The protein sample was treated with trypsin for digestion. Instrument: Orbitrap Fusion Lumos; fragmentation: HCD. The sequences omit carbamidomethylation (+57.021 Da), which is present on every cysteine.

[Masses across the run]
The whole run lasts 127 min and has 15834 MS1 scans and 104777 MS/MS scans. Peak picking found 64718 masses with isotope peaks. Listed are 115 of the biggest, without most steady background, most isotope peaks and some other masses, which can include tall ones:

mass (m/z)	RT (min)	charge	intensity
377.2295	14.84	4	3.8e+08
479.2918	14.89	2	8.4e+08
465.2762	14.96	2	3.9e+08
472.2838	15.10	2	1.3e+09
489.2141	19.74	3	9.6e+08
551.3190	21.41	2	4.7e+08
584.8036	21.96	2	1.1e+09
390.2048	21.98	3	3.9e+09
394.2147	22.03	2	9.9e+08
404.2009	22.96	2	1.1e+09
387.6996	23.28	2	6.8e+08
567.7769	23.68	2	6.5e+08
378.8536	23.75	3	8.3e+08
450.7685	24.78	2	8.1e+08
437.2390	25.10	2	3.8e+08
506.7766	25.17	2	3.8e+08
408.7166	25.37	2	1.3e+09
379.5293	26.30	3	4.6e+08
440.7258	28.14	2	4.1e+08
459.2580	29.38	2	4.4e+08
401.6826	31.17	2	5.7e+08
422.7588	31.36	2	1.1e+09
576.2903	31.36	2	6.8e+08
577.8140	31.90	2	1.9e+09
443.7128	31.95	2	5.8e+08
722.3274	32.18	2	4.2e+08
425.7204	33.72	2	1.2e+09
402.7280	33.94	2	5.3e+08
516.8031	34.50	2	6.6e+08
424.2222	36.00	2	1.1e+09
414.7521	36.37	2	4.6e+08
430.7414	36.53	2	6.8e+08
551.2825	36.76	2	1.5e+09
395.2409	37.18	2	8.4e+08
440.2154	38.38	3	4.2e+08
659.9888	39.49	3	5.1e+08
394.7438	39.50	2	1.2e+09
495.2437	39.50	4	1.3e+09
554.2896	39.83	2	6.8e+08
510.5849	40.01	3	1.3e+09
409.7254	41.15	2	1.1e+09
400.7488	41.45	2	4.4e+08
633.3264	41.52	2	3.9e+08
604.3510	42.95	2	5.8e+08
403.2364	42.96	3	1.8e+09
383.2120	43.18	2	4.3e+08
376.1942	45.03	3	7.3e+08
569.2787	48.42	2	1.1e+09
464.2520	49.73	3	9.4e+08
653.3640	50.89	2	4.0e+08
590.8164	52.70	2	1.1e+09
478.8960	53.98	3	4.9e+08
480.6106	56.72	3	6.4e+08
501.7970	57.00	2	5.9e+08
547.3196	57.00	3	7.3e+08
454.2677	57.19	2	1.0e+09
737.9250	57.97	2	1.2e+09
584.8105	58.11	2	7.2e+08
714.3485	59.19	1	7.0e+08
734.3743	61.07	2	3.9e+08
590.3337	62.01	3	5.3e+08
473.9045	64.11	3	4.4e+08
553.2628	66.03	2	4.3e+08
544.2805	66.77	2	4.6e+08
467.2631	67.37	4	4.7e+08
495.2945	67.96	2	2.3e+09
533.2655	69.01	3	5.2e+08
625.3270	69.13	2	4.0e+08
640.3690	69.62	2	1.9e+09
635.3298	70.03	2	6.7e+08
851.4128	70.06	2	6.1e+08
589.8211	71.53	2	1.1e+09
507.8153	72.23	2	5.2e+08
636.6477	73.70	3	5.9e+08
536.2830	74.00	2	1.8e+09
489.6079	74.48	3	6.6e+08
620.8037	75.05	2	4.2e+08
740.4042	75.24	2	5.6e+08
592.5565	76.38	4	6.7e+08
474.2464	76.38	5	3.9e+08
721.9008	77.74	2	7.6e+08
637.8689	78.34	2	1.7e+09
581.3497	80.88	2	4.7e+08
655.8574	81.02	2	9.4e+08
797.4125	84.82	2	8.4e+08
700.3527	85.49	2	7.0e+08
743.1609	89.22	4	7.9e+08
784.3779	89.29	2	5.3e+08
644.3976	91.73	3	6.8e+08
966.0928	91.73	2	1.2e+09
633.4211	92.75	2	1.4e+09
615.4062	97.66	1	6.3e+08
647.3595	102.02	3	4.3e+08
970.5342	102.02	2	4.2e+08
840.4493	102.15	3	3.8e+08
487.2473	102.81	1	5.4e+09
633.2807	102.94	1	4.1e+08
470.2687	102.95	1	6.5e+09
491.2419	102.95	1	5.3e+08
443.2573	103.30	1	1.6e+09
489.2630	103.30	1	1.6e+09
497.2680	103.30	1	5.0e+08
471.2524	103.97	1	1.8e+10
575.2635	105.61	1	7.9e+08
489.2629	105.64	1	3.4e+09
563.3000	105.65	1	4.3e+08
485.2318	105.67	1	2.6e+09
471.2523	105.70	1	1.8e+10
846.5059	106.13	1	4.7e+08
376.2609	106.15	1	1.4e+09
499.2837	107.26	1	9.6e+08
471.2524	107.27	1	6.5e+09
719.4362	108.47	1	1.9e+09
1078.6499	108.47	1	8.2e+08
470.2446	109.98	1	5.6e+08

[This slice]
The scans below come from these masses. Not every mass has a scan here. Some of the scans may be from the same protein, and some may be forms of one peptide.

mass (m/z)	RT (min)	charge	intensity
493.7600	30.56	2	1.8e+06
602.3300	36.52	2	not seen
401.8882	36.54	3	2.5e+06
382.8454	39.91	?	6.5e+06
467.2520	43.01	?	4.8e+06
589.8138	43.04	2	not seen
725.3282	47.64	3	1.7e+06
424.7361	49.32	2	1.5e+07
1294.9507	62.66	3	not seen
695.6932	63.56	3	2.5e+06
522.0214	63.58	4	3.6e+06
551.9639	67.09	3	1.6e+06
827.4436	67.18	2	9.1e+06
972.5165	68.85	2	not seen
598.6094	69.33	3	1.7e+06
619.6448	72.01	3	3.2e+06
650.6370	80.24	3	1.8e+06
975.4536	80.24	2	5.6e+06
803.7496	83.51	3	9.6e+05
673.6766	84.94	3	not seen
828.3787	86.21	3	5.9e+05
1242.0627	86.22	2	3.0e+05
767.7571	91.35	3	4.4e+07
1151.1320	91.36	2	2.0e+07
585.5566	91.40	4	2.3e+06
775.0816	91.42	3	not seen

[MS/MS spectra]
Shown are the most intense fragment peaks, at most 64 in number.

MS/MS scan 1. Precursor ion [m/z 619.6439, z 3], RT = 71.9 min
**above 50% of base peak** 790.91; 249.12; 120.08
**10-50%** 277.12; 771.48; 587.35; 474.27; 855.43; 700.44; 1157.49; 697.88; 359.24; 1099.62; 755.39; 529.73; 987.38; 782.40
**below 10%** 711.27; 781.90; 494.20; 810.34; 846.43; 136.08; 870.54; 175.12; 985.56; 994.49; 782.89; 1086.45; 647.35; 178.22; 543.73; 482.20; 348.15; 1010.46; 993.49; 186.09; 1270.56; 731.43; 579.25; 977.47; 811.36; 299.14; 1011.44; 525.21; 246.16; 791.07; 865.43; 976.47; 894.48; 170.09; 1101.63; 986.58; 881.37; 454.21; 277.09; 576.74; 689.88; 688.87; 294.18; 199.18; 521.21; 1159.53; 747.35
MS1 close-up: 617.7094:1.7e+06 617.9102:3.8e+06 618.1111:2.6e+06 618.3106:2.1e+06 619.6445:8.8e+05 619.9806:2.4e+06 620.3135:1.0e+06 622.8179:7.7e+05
Assignment: FEADTGHNDVALLDLAR (very strong)
Fragment ions: {"175.12": "y1", "246.16": "y2", "359.24": "y3", "474.27": "y4", "587.35": "y5", "294.18": "y5^2+", "700.44": "y6", "771.48": "y7", "870.54": "y8", "985.56": "y9", "1099.62": "y10", "647.35": "y12^2+", "697.88": "y13^2+", "755.39": "y14^2+", "790.91": "y15^2+", "855.43": "y16^2+", "277.12": "b2", "348.15": "b3", "987.38": "b9", "494.20": "b9^2+", "1086.45": "b10", "543.73": "b10^2+", "1157.49": "b11", "579.25": "b11^2+", "1270.56": "b12", "688.87": "y13-H2O^2+", "781.90": "y15-H2O^2+", "782.40": "y15-NH3^2+", "846.43": "y16-H2O^2+", "249.12": "a2", "120.08": "imm F"}

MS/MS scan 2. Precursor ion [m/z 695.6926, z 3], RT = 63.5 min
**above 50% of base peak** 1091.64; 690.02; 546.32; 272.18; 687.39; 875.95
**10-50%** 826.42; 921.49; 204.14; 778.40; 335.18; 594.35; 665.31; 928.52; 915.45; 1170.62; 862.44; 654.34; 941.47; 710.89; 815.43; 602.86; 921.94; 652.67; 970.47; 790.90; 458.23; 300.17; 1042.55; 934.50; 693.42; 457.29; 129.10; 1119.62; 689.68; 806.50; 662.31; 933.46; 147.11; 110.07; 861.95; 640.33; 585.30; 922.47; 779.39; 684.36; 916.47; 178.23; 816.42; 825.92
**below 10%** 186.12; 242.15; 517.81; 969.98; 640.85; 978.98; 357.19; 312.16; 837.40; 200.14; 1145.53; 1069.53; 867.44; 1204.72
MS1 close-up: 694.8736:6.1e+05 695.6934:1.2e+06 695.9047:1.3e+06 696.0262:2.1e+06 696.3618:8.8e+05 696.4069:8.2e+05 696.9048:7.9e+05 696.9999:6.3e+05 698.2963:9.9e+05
Assignment: ELRESSLLNQHICAVMGK (very strong)
Fragment ions: {"147.11": "y1", "204.14": "y2", "335.18": "y3", "665.31": "y6", "778.40": "y7", "915.45": "y8", "458.23": "y8^2+", "779.39": "y14^2+", "652.67": "y17^3+", "815.43": "b7", "928.52": "b8", "1042.55": "b9", "1170.62": "b10", "654.34": "b11^2+", "710.89": "b12^2+", "790.90": "b13^2+", "826.42": "b14^2+", "875.95": "b15^2+", "941.47": "b16^2+", "969.98": "b17^2+", "129.10": "y1-H2O", "186.12": "y2-H2O", "867.44": "b15-NH3^2+", "689.68": "parent-H2O^3+", "690.02": "parent-NH3^3+", "110.07": "imm H"}
Probably mixed in: WIGLDLVHGKPR/2 at m/z 695.90, with b2 300.17, b3 357.19, y4 457.29, b5 585.30, y5 594.35, y6 693.42, y7 806.50, y10 1091.64, y11 1204.72

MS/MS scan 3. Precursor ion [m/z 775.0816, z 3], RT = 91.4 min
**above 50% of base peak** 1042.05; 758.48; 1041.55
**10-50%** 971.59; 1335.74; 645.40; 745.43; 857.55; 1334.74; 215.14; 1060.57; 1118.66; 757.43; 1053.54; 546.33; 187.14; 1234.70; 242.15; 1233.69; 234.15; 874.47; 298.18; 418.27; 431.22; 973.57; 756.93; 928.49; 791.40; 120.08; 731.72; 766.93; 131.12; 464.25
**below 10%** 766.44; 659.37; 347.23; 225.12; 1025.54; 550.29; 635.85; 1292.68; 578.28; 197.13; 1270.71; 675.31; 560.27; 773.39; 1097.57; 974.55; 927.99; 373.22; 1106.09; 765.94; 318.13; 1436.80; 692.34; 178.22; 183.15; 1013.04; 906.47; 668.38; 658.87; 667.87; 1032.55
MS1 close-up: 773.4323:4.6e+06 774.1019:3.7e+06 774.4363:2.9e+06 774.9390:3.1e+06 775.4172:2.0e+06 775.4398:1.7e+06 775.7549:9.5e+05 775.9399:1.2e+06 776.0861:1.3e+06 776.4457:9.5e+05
Assignment: no peptide assigned

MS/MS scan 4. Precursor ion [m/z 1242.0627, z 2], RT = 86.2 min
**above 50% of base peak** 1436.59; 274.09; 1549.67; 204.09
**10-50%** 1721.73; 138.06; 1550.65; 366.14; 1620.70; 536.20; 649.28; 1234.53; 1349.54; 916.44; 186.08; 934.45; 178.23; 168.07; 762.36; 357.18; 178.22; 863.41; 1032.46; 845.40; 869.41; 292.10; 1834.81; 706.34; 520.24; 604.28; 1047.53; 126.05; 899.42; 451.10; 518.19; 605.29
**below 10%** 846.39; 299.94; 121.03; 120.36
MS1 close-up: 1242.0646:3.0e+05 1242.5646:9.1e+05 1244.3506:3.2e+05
Assignment: EYNELLTAISDSDYYTDDVTR (very strong)
Fragment ions: {"605.29": "y5", "706.34": "y6", "869.41": "y7", "1032.46": "y8", "1234.53": "y10", "1349.54": "y11", "1436.59": "y12", "1549.67": "y13", "1620.70": "y14", "1721.73": "y15", "1834.81": "y16", "536.20": "b4", "649.28": "b5", "762.36": "b6", "863.41": "b7", "934.45": "b8", "1047.53": "b9", "518.19": "b4-H2O", "845.40": "b7-H2O", "846.39": "b7-NH3", "916.44": "b8-H2O", "357.18": "internal NEL", "520.24": "internal YNEL"}

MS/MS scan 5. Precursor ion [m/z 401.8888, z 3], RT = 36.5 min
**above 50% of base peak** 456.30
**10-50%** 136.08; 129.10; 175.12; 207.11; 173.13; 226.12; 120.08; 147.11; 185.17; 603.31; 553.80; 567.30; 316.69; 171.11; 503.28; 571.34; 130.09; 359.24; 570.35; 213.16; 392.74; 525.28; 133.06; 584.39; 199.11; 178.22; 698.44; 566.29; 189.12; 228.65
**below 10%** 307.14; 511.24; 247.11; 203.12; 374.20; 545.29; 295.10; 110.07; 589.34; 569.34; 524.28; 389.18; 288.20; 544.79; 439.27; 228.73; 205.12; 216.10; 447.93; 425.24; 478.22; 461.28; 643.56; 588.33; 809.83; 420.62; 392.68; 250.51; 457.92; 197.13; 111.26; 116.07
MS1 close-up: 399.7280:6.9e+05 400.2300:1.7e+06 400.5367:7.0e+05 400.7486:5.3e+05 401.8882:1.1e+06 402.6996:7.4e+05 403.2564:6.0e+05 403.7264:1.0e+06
Assignment: PTGSYNKPALR (very strong)
Fragment ions: {"175.12": "y1", "288.20": "y2", "359.24": "y3", "456.30": "y4", "228.65": "y4^2+", "584.39": "y5", "698.44": "y6", "503.28": "y9^2+", "553.80": "y10^2+", "199.11": "b2", "439.27": "y4-NH3", "545.29": "y10-NH3^2+", "171.11": "a2", "136.08": "imm Y"}

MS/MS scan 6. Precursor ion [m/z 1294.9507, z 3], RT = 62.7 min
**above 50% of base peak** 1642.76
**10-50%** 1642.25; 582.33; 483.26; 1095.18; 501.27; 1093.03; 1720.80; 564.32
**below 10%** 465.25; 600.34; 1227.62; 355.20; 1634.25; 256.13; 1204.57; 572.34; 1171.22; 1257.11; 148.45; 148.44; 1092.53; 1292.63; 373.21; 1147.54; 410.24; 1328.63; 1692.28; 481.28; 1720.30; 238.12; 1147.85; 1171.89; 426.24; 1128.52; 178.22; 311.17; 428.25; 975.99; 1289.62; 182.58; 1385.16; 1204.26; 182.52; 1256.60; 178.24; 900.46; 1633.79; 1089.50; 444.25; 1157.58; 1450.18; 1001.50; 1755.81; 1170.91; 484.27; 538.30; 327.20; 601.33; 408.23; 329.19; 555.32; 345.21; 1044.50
Assignment: ATTVAGVPCQEWAAQEPHHHSIFTPETNPQSGLER (strong)
Fragment ions: {"900.46": "y8", "1001.50": "y9", "1227.62": "y11", "1328.63": "y12", "1092.53": "y19^2+", "1256.60": "y22^2+", "1385.16": "y24^2+", "1642.25": "y28^2+", "1720.30": "y30^2+", "1755.81": "y31^2+", "373.21": "b4", "444.25": "b5", "501.27": "b6", "600.34": "b7", "1204.57": "b22^2+", "256.13": "b3-H2O", "355.20": "b4-H2O", "426.24": "b5-H2O", "483.26": "b6-H2O", "582.33": "b7-H2O", "345.21": "a4", "572.34": "a7", "327.20": "internal VAGV", "329.19": "internal TVAG", "1093.03": "y19^2+ isotope", "1257.11": "y22^2+ isotope", "1642.76": "y28^2+ isotope", "1720.80": "y30^2+ isotope"}

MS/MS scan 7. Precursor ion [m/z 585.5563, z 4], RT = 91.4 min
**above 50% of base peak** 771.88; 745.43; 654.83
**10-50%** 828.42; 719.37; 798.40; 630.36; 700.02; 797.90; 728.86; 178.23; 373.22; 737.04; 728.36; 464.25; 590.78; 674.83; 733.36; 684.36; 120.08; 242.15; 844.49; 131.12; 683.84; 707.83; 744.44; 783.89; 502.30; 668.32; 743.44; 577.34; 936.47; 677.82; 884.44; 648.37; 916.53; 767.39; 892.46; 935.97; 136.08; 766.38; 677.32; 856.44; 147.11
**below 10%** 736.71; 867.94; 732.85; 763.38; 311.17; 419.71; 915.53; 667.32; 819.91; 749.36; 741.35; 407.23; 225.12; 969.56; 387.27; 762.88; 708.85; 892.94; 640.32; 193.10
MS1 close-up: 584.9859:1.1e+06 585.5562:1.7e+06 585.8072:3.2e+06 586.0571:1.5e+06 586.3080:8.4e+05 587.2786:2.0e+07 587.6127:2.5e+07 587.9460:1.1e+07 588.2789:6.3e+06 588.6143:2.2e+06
Assignment: LQGGLSQLSFPLSVEPALGPYK and a calcium ion in place of two protons (+37.947 Da), position not fixed by the fragments (strong)
Fragment ions: {"147.11": "y1", "407.23": "y3", "464.25": "y4", "577.34": "y5", "648.37": "y6", "745.43": "y7", "373.22": "y7^2+", "654.83": "y12^2+", "728.36": "y13^2+", "771.88": "y14^2+", "828.42": "y15^2+", "892.46": "y16^2+", "935.97": "y17^2+", "242.15": "b2", "684.36": "b7", "762.88": "y14-H2O^2+", "763.38": "y14-NH3^2+", "819.91": "y15-NH3^2+", "225.12": "b2-NH3", "120.08": "imm F", "136.08": "imm Y", "728.86": "y13^2+ isotope", "936.47": "y17^2+ isotope"}

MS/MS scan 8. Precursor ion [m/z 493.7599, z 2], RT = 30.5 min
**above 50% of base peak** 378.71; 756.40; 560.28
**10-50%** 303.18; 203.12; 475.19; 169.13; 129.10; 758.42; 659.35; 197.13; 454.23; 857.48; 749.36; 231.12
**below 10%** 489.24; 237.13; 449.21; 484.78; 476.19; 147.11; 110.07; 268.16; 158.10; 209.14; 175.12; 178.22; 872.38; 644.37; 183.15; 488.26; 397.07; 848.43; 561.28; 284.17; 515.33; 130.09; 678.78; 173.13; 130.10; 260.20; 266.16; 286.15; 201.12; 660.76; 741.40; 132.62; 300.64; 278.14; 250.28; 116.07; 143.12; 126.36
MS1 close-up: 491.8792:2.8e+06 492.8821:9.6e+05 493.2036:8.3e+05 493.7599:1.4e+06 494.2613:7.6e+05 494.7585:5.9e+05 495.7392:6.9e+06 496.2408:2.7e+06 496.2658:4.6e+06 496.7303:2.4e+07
Assignment: MVPVAADQR (very strong)
Fragment ions: {"175.12": "y1", "303.18": "y2", "489.24": "y4", "560.28": "y5", "659.35": "y6", "756.40": "y7", "378.71": "y7^2+", "231.12": "b2", "286.15": "y2-NH3", "203.12": "a2", "169.13": "internal VP-CO", "197.13": "internal VP", "268.16": "internal PVA", "454.23": "internal PVAAD"}

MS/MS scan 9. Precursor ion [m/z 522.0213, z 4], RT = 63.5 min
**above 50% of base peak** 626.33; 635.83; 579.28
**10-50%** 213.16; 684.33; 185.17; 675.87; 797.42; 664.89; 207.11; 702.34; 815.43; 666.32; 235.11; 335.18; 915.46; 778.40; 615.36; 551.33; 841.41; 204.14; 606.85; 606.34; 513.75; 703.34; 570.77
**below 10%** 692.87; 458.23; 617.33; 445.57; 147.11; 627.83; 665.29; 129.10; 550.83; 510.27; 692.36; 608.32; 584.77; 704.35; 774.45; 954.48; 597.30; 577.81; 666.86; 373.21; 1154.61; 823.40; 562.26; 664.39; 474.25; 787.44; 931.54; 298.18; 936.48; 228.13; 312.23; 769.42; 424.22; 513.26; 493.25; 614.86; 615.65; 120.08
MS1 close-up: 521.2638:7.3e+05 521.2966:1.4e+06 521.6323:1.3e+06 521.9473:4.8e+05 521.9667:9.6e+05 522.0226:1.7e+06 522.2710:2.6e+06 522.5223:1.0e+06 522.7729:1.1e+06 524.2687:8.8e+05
The same neutral mass as scan 2, in a different charge state and at about the same time. Shared peaks include scan 2's b7, y1, y2, y3, y7 and y8.
Assignment: ELRESSLLNQHICAVMGK (very strong)
Fragment ions: {"147.11": "y1", "204.14": "y2", "335.18": "y3", "778.40": "y7", "915.46": "y8", "579.28": "y10^2+", "635.83": "y11^2+", "424.22": "y11^3+", "692.36": "y12^2+", "702.34": "b6", "815.43": "b7", "474.25": "b12^3+", "129.10": "y1-H2O", "513.75": "y9-NH3^2+", "570.77": "y10-NH3^2+", "510.27": "b4-H2O", "597.30": "b5-H2O", "684.33": "b6-H2O", "797.42": "b7-H2O", "493.25": "internal LNQH"}

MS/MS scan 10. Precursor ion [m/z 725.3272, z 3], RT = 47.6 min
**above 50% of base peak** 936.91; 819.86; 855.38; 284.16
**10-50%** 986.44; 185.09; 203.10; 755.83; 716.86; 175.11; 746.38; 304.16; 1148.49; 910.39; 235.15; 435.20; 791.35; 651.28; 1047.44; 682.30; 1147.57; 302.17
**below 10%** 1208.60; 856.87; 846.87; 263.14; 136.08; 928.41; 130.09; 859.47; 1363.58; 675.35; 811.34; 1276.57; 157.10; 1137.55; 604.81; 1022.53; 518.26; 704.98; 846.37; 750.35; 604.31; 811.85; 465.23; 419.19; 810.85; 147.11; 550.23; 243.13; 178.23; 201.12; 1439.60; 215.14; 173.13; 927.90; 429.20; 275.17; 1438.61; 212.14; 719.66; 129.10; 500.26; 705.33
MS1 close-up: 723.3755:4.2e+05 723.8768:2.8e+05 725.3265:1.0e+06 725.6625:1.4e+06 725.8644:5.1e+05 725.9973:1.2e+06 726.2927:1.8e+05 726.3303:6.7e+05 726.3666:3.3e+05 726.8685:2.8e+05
Assignment: TTVYAGAFSQTHCVTDCQK (very strong)
Fragment ions: {"147.11": "y1", "275.17": "y2", "435.20": "y3", "550.23": "y4", "651.28": "y5", "750.35": "y6", "910.39": "y7", "1047.44": "y8", "1148.49": "y9", "1363.58": "y11", "682.30": "y11^2+", "755.83": "y12^2+", "791.35": "y13^2+", "819.86": "y14^2+", "855.38": "y15^2+", "936.91": "y16^2+", "986.44": "y17^2+", "203.10": "b2", "302.17": "b3", "465.23": "b4", "129.10": "y1-H2O", "130.09": "y1-NH3", "810.85": "y14-H2O^2+", "811.34": "y14-NH3^2+", "846.37": "y15-H2O^2+", "846.87": "y15-NH3^2+", "927.90": "y16-H2O^2+", "185.09": "b2-H2O", "284.16": "b3-H2O", "518.26": "b5-H2O", "175.11": "a2", "719.66": "parent-NH3^3+", "173.13": "internal TV-CO", "201.12": "internal TV", "235.15": "internal VY-CO", "263.14": "internal VY", "136.08": "imm Y", "928.41": "y16-H2O^2+ isotope"}

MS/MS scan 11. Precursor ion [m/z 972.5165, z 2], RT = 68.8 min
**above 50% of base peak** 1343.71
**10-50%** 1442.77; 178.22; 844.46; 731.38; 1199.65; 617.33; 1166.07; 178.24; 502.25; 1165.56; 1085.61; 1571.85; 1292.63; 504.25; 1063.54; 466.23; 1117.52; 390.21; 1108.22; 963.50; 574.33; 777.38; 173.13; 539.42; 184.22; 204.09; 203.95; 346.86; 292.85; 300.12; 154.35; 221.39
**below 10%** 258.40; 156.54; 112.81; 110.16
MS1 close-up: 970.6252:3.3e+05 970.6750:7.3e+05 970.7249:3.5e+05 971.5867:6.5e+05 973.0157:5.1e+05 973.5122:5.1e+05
Assignment: ALSTEVGSNLQLNLNTNR (very strong)
Fragment ions: {"390.21": "y3", "504.25": "y4", "617.33": "y5", "731.38": "y6", "844.46": "y7", "1085.61": "y9", "1199.65": "y10", "1343.71": "y12", "1442.77": "y13", "502.25": "b5", "963.50": "parent-H2O^2+"}

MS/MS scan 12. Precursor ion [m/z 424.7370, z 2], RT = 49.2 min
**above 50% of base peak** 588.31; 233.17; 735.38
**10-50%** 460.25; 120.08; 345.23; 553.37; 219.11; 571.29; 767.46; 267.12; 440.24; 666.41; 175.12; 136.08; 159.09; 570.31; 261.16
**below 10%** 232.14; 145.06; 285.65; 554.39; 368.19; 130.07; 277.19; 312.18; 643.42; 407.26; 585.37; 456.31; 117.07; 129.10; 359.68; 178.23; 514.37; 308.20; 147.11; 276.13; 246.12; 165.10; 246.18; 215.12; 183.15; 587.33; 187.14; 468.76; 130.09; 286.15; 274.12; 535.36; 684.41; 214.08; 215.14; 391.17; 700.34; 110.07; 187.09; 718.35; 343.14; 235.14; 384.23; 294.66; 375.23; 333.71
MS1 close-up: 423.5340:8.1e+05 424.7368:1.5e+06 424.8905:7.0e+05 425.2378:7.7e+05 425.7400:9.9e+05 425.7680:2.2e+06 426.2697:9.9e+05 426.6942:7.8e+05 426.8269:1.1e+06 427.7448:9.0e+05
Assignment: LFQDLGR (very strong)
Fragment ions: {"175.12": "y1", "232.14": "y2", "345.23": "y3", "460.25": "y4", "588.31": "y5", "294.66": "y5^2+", "735.38": "y6", "368.19": "y6^2+", "261.16": "b2", "215.12": "y2-NH3", "570.31": "y5-H2O", "571.29": "y5-NH3", "285.65": "y5-H2O^2+", "286.15": "y5-NH3^2+", "718.35": "y6-NH3", "359.68": "y6-NH3^2+", "233.17": "a2", "276.13": "internal FQ", "120.08": "imm F"}

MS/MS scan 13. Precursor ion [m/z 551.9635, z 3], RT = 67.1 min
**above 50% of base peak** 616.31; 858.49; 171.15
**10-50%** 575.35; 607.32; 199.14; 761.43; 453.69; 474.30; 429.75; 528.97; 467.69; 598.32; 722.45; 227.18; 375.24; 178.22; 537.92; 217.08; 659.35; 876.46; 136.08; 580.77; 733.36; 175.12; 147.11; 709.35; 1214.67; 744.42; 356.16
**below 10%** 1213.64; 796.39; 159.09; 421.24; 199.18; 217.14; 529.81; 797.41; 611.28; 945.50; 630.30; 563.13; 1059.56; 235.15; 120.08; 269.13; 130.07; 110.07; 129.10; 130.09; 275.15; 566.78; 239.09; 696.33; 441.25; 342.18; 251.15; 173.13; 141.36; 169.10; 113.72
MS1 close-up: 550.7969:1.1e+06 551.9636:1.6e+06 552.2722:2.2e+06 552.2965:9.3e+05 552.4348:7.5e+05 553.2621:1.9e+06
Assignment: VVGGQPGNSPWTVSLR (very strong)
Fragment ions: {"175.12": "y1", "375.24": "y3", "474.30": "y4", "575.35": "y5", "761.43": "y6", "858.49": "y7", "429.75": "y7^2+", "945.50": "y8", "1059.56": "y9", "1213.64": "y11", "607.32": "y11^2+", "199.14": "b2", "441.25": "b5", "709.35": "b8", "796.39": "b9", "744.42": "y6-NH3", "421.24": "y7-NH3^2+", "598.32": "y11-H2O^2+", "171.15": "a2", "269.13": "internal PGN", "356.16": "internal PGNS", "159.09": "imm W"}

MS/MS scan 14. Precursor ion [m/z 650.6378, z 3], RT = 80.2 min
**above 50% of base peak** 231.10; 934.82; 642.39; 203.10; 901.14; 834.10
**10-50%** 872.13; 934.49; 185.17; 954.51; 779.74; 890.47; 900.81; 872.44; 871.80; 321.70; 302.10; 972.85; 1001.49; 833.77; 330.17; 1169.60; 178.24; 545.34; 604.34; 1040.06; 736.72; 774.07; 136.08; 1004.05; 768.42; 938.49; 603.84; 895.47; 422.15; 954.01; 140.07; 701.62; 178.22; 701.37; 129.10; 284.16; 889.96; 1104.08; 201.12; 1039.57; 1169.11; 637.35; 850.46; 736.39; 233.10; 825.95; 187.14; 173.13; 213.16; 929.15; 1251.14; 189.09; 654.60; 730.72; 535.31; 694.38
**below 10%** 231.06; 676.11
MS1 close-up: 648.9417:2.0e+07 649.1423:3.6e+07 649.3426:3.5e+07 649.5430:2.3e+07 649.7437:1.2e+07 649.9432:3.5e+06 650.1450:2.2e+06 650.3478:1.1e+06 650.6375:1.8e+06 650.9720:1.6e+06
Assignment: DDAICFNIDEDPGTVLR (strong)
Fragment ions: {"545.34": "y5", "642.39": "y6", "321.70": "y6^2+", "1001.49": "y9", "231.06": "b2", "302.10": "b3"}

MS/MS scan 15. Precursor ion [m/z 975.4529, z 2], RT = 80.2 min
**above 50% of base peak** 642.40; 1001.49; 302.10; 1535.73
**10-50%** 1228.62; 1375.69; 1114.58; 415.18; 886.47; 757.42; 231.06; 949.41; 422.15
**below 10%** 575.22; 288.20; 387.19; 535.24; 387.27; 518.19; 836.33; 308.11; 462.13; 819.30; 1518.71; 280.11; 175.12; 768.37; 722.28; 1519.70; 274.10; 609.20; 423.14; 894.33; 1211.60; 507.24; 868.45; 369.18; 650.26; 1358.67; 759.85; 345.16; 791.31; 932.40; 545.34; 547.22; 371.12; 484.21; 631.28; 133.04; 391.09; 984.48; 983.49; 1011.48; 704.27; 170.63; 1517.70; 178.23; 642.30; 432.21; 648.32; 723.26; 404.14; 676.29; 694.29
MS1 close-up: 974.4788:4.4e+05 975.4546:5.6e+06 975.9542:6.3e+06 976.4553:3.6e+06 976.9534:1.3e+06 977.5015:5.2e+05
Same neutral mass as scan 14, at another charge and at about the same time. Recurring here: that scan's b2, b3, y5, y6 and y9.
Assignment: DDAICFNIDEDPGTVLR (very strong)
Fragment ions: {"175.12": "y1", "288.20": "y2", "387.27": "y3", "545.34": "y5", "642.40": "y6", "757.42": "y7", "886.47": "y8", "1001.49": "y9", "1114.58": "y10", "1228.62": "y11", "1375.69": "y12", "1535.73": "y13", "768.37": "y13^2+", "231.06": "b2", "302.10": "b3", "415.18": "b4", "575.22": "b5", "722.28": "b6", "836.33": "b7", "949.41": "b8", "868.45": "y8-H2O", "983.49": "y9-H2O", "1211.60": "y11-NH3", "1358.67": "y12-NH3", "1517.70": "y13-H2O", "759.85": "y13-NH3^2+", "704.27": "b6-H2O", "819.30": "b7-NH3", "274.10": "a3", "387.19": "a4", "547.22": "a5", "694.29": "a6", "280.11": "internal CF-CO", "308.11": "internal CF", "345.16": "internal AIC", "422.15": "internal CFN", "535.24": "internal ICFN", "133.04": "imm C(cam)"}

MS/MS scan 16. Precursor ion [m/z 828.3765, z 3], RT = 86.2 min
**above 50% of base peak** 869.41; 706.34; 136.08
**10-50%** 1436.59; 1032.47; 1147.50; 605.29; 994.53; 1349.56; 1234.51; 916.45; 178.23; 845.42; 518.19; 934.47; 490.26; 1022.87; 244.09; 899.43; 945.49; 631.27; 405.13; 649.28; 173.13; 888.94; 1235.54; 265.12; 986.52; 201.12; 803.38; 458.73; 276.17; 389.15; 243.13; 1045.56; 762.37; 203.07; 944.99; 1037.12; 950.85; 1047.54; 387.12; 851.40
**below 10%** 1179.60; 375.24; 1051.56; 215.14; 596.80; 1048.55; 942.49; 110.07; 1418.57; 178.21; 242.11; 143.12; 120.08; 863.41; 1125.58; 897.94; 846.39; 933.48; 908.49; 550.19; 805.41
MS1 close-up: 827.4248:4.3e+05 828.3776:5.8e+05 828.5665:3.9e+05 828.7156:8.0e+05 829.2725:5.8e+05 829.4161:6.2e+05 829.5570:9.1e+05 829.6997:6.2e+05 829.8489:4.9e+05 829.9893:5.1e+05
Same neutral mass as scan 4, at another charge and at about the same time. The peaks in common include scan 4's b9, y5, y6, y7, y8, y10, y11 and y12.
Assignment: EYNELLTAISDSDYYTDDVTR (very strong)
Fragment ions: {"276.17": "y2", "375.24": "y3", "490.26": "y4", "605.29": "y5", "706.34": "y6", "869.41": "y7", "1032.47": "y8", "1147.50": "y9", "1234.51": "y10", "1349.56": "y11", "1436.59": "y12", "649.28": "b5", "762.37": "b6", "863.41": "b7", "934.47": "b8", "1047.54": "b9", "851.40": "y7-H2O", "1418.57": "y12-H2O", "389.15": "b3-H2O", "518.19": "b4-H2O", "631.27": "b5-H2O", "846.39": "b7-NH3", "916.45": "b8-H2O", "265.12": "a2", "173.13": "internal IS-CO", "201.12": "internal IS", "203.07": "internal SD", "215.14": "internal LT", "243.13": "internal EL", "244.09": "internal NE", "405.13": "internal SDSD", "136.08": "imm Y"}

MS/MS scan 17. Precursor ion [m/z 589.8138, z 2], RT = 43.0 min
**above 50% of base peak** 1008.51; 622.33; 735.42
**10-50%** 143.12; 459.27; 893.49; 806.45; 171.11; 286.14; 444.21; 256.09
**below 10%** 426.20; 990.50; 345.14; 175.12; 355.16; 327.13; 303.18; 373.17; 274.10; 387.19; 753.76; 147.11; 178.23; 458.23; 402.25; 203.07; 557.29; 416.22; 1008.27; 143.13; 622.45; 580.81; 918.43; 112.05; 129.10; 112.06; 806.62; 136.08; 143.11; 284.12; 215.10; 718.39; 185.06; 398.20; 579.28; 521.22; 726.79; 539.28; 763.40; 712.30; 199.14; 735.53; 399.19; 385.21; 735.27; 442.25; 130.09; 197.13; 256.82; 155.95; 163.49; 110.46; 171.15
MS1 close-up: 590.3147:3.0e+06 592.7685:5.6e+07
Assignment: AVDSAIYGVQR (very strong)
Fragment ions: {"175.12": "y1", "303.18": "y2", "402.25": "y3", "459.27": "y4", "622.33": "y5", "735.42": "y6", "806.45": "y7", "893.49": "y8", "1008.51": "y9", "171.11": "b2", "286.14": "b3", "373.17": "b4", "444.21": "b5", "557.29": "b6", "442.25": "y4-NH3", "718.39": "y6-NH3", "990.50": "y9-H2O", "355.16": "b4-H2O", "426.20": "b5-H2O", "539.28": "b6-H2O", "143.12": "a2", "416.22": "a5", "580.81": "parent-H2O^2+", "185.06": "internal DS-H2O", "203.07": "internal DS", "215.10": "internal VD", "256.09": "internal DSA-H2O", "274.10": "internal DSA", "387.19": "internal DSAI", "136.08": "imm Y"}

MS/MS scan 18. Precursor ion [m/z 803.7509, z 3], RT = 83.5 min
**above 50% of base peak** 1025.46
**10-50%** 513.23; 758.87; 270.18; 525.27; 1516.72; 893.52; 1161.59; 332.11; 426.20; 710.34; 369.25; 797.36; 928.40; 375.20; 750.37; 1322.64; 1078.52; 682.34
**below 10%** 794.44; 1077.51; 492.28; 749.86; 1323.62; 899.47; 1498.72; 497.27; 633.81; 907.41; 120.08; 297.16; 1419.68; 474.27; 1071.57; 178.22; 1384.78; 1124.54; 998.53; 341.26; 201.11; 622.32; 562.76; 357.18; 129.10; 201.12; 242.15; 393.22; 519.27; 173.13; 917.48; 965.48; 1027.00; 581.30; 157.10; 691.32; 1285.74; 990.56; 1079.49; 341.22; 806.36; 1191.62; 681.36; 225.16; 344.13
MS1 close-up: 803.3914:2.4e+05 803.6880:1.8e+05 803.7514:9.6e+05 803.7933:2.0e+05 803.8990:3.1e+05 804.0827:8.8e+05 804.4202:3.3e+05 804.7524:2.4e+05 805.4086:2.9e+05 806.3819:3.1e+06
Assignment: GVIVPAQEVPPPTVPMDYSWAR (very strong)
Fragment ions: {"519.27": "y4", "682.34": "y5", "797.36": "y6", "928.40": "y7", "1025.46": "y8", "513.23": "y8^2+", "1124.54": "y9", "562.76": "y9^2+", "1322.64": "y11", "1419.68": "y12", "710.34": "y12^2+", "1516.72": "y13", "758.87": "y13^2+", "157.10": "b2", "270.18": "b3", "369.25": "b4", "794.44": "b8", "893.52": "b9", "990.56": "b10", "1285.74": "b13", "1384.78": "b14", "1498.72": "y13-H2O", "749.86": "y13-H2O^2+", "750.37": "y13-NH3^2+", "129.10": "a2", "341.26": "a4", "173.13": "internal TV-CO", "201.12": "internal TV", "297.16": "internal PAQ", "357.18": "internal QEV", "393.22": "internal PPPT", "426.20": "internal PAQE", "492.28": "internal PPPTV", "525.27": "internal PAQEV", "622.32": "internal PAQEVP"}

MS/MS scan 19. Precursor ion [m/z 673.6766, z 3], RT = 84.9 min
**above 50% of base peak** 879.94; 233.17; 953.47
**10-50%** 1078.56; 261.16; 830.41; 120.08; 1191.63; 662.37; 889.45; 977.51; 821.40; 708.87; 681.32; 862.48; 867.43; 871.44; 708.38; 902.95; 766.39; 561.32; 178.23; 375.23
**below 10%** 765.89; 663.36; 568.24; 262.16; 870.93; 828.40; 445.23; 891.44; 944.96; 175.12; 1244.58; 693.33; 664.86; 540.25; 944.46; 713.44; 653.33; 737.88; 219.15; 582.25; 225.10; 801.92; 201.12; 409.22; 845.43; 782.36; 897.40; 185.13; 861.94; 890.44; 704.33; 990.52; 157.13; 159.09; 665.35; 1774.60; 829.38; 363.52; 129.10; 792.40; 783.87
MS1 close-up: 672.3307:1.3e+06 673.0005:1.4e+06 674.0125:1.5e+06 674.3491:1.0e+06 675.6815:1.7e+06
Assignment: IFVEDSHITDSLTWLSR (very strong)
Fragment ions: {"175.12": "y1", "262.16": "y2", "375.23": "y3", "561.32": "y4", "662.37": "y5", "862.48": "y7", "977.51": "y8", "1078.56": "y9", "1191.63": "y10", "664.86": "y11^2+", "708.38": "y12^2+", "765.89": "y13^2+", "830.41": "y14^2+", "879.94": "y15^2+", "953.47": "y16^2+", "261.16": "b2", "828.40": "b7", "1244.58": "b11", "821.40": "y14-H2O^2+", "870.93": "y15-H2O^2+", "871.44": "y15-NH3^2+", "944.46": "y16-H2O^2+", "944.96": "y16-NH3^2+", "233.17": "a2", "201.12": "internal SL", "120.08": "imm F", "159.09": "imm W", "708.87": "y12^2+ isotope", "766.39": "y13^2+ isotope"}

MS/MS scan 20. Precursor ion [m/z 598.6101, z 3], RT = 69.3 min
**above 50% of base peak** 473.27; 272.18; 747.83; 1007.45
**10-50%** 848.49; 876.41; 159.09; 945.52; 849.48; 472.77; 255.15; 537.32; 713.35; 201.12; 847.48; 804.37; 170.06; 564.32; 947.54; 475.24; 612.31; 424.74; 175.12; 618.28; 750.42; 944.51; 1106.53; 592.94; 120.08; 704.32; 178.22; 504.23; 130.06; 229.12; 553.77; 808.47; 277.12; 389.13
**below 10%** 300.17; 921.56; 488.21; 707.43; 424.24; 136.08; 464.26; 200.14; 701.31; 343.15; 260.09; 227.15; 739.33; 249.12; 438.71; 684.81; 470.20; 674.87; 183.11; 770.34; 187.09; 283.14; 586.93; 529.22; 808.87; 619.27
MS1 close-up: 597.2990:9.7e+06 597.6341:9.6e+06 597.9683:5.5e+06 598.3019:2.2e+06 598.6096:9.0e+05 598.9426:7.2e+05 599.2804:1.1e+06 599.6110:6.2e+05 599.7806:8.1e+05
Assignment: WLSGDEVMYTHWNR (very strong)
Fragment ions: {"175.12": "y1", "475.24": "y3", "612.31": "y4", "713.35": "y5", "876.41": "y6", "438.71": "y6^2+", "1007.45": "y7", "504.23": "y7^2+", "1106.53": "y8", "553.77": "y8^2+", "618.28": "y9^2+", "704.32": "y11^2+", "747.83": "y12^2+", "804.37": "y13^2+", "300.17": "b2", "739.33": "y12-NH3^2+", "272.18": "a2", "592.94": "parent-NH3^3+", "183.11": "internal LS-H2O", "201.12": "internal LS", "229.12": "internal EV", "389.13": "internal SGDE", "136.08": "imm Y", "159.09": "imm W"}

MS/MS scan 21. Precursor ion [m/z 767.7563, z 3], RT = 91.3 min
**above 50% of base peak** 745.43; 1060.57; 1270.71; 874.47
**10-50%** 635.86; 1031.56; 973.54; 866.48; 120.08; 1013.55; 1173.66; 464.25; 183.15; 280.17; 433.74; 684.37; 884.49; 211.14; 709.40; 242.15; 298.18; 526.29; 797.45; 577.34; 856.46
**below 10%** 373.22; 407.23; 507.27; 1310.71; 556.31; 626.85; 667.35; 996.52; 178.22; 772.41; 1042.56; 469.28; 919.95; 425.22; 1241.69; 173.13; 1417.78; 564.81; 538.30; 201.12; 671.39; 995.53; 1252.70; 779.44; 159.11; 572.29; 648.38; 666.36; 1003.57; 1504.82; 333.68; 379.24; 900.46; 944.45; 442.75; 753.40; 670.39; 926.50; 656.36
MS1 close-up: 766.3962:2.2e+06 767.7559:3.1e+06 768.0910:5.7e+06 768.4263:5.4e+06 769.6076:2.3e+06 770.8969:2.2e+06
Against scan 7, the neutral mass is about 37.95 Da lighter. Recurring here: that scan's b2, b7, y3, y4, y5, y6, y7 and y7^2+. Moved by the same mass, divided by the ion's charge: that scan's y12^2+ to 635.86, y13^2+ to 709.40.
Assignment: LQGGLSQLSFPLSVEPALGPYK (very strong)
Fragment ions: {"407.23": "y3", "464.25": "y4", "577.34": "y5", "648.38": "y6", "745.43": "y7", "373.22": "y7^2+", "874.47": "y8", "973.54": "y9", "1060.57": "y10", "1173.66": "y11", "1270.71": "y12", "635.86": "y12^2+", "1417.78": "y13", "709.40": "y13^2+", "1504.82": "y14", "242.15": "b2", "469.28": "b5", "556.31": "b6", "684.37": "b7", "797.45": "b8", "884.49": "b9", "1031.56": "b10", "1241.69": "b12", "856.46": "y8-H2O", "1042.56": "y10-H2O", "1252.70": "y12-H2O", "626.85": "y12-H2O^2+", "538.30": "b6-H2O", "666.36": "b7-H2O", "667.35": "b7-NH3", "779.44": "b8-H2O", "866.48": "b9-H2O", "1013.55": "b10-H2O", "1310.71": "b13-H2O", "1003.57": "a10", "173.13": "internal LS-CO", "183.15": "internal PL-CO", "201.12": "internal LS", "211.14": "internal PL", "280.17": "internal PLS-H2O", "298.18": "internal PLS", "526.29": "internal PLSVE", "120.08": "imm F"}

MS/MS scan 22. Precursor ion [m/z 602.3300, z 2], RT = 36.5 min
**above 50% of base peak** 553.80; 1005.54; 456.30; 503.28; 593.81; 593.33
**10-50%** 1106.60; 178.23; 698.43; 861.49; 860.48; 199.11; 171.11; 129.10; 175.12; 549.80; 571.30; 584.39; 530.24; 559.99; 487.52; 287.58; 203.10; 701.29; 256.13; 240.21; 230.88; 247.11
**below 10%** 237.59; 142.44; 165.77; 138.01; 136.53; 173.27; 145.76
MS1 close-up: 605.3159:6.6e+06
The same neutral mass as scan 5, at another charge and at about the same time. Shared peaks include scan 5's b2, y1, y4, y5, y6, y9^2+ and y10^2+.
Assignment: PTGSYNKPALR (very strong)
Fragment ions: {"175.12": "y1", "456.30": "y4", "584.39": "y5", "698.43": "y6", "861.49": "y7", "1005.54": "y9", "503.28": "y9^2+", "1106.60": "y10", "553.80": "y10^2+", "199.11": "b2", "256.13": "b3", "171.11": "a2", "593.33": "parent-H2O^2+", "593.81": "parent-NH3^2+"}

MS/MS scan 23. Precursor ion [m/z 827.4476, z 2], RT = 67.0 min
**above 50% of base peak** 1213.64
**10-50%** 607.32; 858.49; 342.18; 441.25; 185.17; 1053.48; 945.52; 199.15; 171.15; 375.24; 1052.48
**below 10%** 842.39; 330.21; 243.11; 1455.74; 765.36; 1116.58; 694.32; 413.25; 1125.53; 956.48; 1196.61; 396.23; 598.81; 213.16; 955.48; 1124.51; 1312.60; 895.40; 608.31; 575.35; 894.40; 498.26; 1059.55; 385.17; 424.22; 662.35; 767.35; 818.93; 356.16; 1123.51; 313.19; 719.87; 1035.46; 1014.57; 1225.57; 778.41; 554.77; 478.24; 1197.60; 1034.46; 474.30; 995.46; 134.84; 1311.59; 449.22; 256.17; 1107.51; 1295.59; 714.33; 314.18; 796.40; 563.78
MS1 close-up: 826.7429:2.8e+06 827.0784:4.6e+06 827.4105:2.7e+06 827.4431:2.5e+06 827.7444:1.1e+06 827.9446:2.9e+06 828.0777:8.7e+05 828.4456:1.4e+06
Same neutral mass as scan 13, in a different charge state and at about the same time. Recurring here: scan 13's y3, y4, y5, y7, y8, y9, y11 and y11^2+.
Assignment: VVGGQPGNSPWTVSLR (strong)
Fragment ions: {"375.24": "y3", "474.30": "y4", "575.35": "y5", "858.49": "y7", "945.52": "y8", "1059.55": "y9", "1116.58": "y10", "1213.64": "y11", "607.32": "y11^2+", "1455.74": "y14", "199.15": "b2", "256.17": "b3", "313.19": "b4", "441.25": "b5", "796.40": "b9", "1196.61": "y11-NH3", "598.81": "y11-NH3^2+", "662.35": "y12-H2O^2+", "719.87": "y14-NH3^2+", "424.22": "b5-NH3", "171.15": "a2", "413.25": "a5", "818.93": "parent-NH3^2+", "243.11": "internal GGQ", "342.18": "internal VGGQ", "356.16": "internal PGNS"}
Probably mixed in: VIPATDLSEQISTAGTEASGTGNMK/3 at m/z 826.74, with b2 213.16, y4 449.22, y7 694.32, y8 765.36, y9 894.40, y10 995.46, y11 1052.48, y12 1123.51, y14 1311.59

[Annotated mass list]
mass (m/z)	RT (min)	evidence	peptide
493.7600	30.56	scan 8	MVPVAADQR
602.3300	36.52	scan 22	PTGSYNKPALR
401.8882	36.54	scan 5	PTGSYNKPALR
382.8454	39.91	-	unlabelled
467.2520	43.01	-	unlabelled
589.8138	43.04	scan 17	AVDSAIYGVQR
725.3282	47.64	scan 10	TTVYAGAFSQTHCVTDCQK
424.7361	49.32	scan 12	LFQDLGR
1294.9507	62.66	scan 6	ATTVAGVPCQEWAAQEPHHHSIFTPETNPQSGLER
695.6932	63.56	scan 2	ELRESSLLNQHICAVMGK
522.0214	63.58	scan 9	ELRESSLLNQHICAVMGK
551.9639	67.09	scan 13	VVGGQPGNSPWTVSLR
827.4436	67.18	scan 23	VVGGQPGNSPWTVSLR
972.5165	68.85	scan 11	ALSTEVGSNLQLNLNTNR
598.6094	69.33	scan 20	WLSGDEVMYTHWNR
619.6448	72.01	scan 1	FEADTGHNDVALLDLAR
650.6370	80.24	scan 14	DDAICFNIDEDPGTVLR
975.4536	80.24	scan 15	DDAICFNIDEDPGTVLR
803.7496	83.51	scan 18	GVIVPAQEVPPPTVPMDYSWAR
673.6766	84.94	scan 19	IFVEDSHITDSLTWLSR
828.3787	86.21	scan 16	EYNELLTAISDSDYYTDDVTR
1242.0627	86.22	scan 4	EYNELLTAISDSDYYTDDVTR
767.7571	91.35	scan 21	LQGGLSQLSFPLSVEPALGPYK
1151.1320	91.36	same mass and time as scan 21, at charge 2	LQGGLSQLSFPLSVEPALGPYK
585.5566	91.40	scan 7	LQGGLSQLSFPLSVEPALGPYK with a calcium ion in place of two protons (+37.947 Da); the site is not settled
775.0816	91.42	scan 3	unlabelled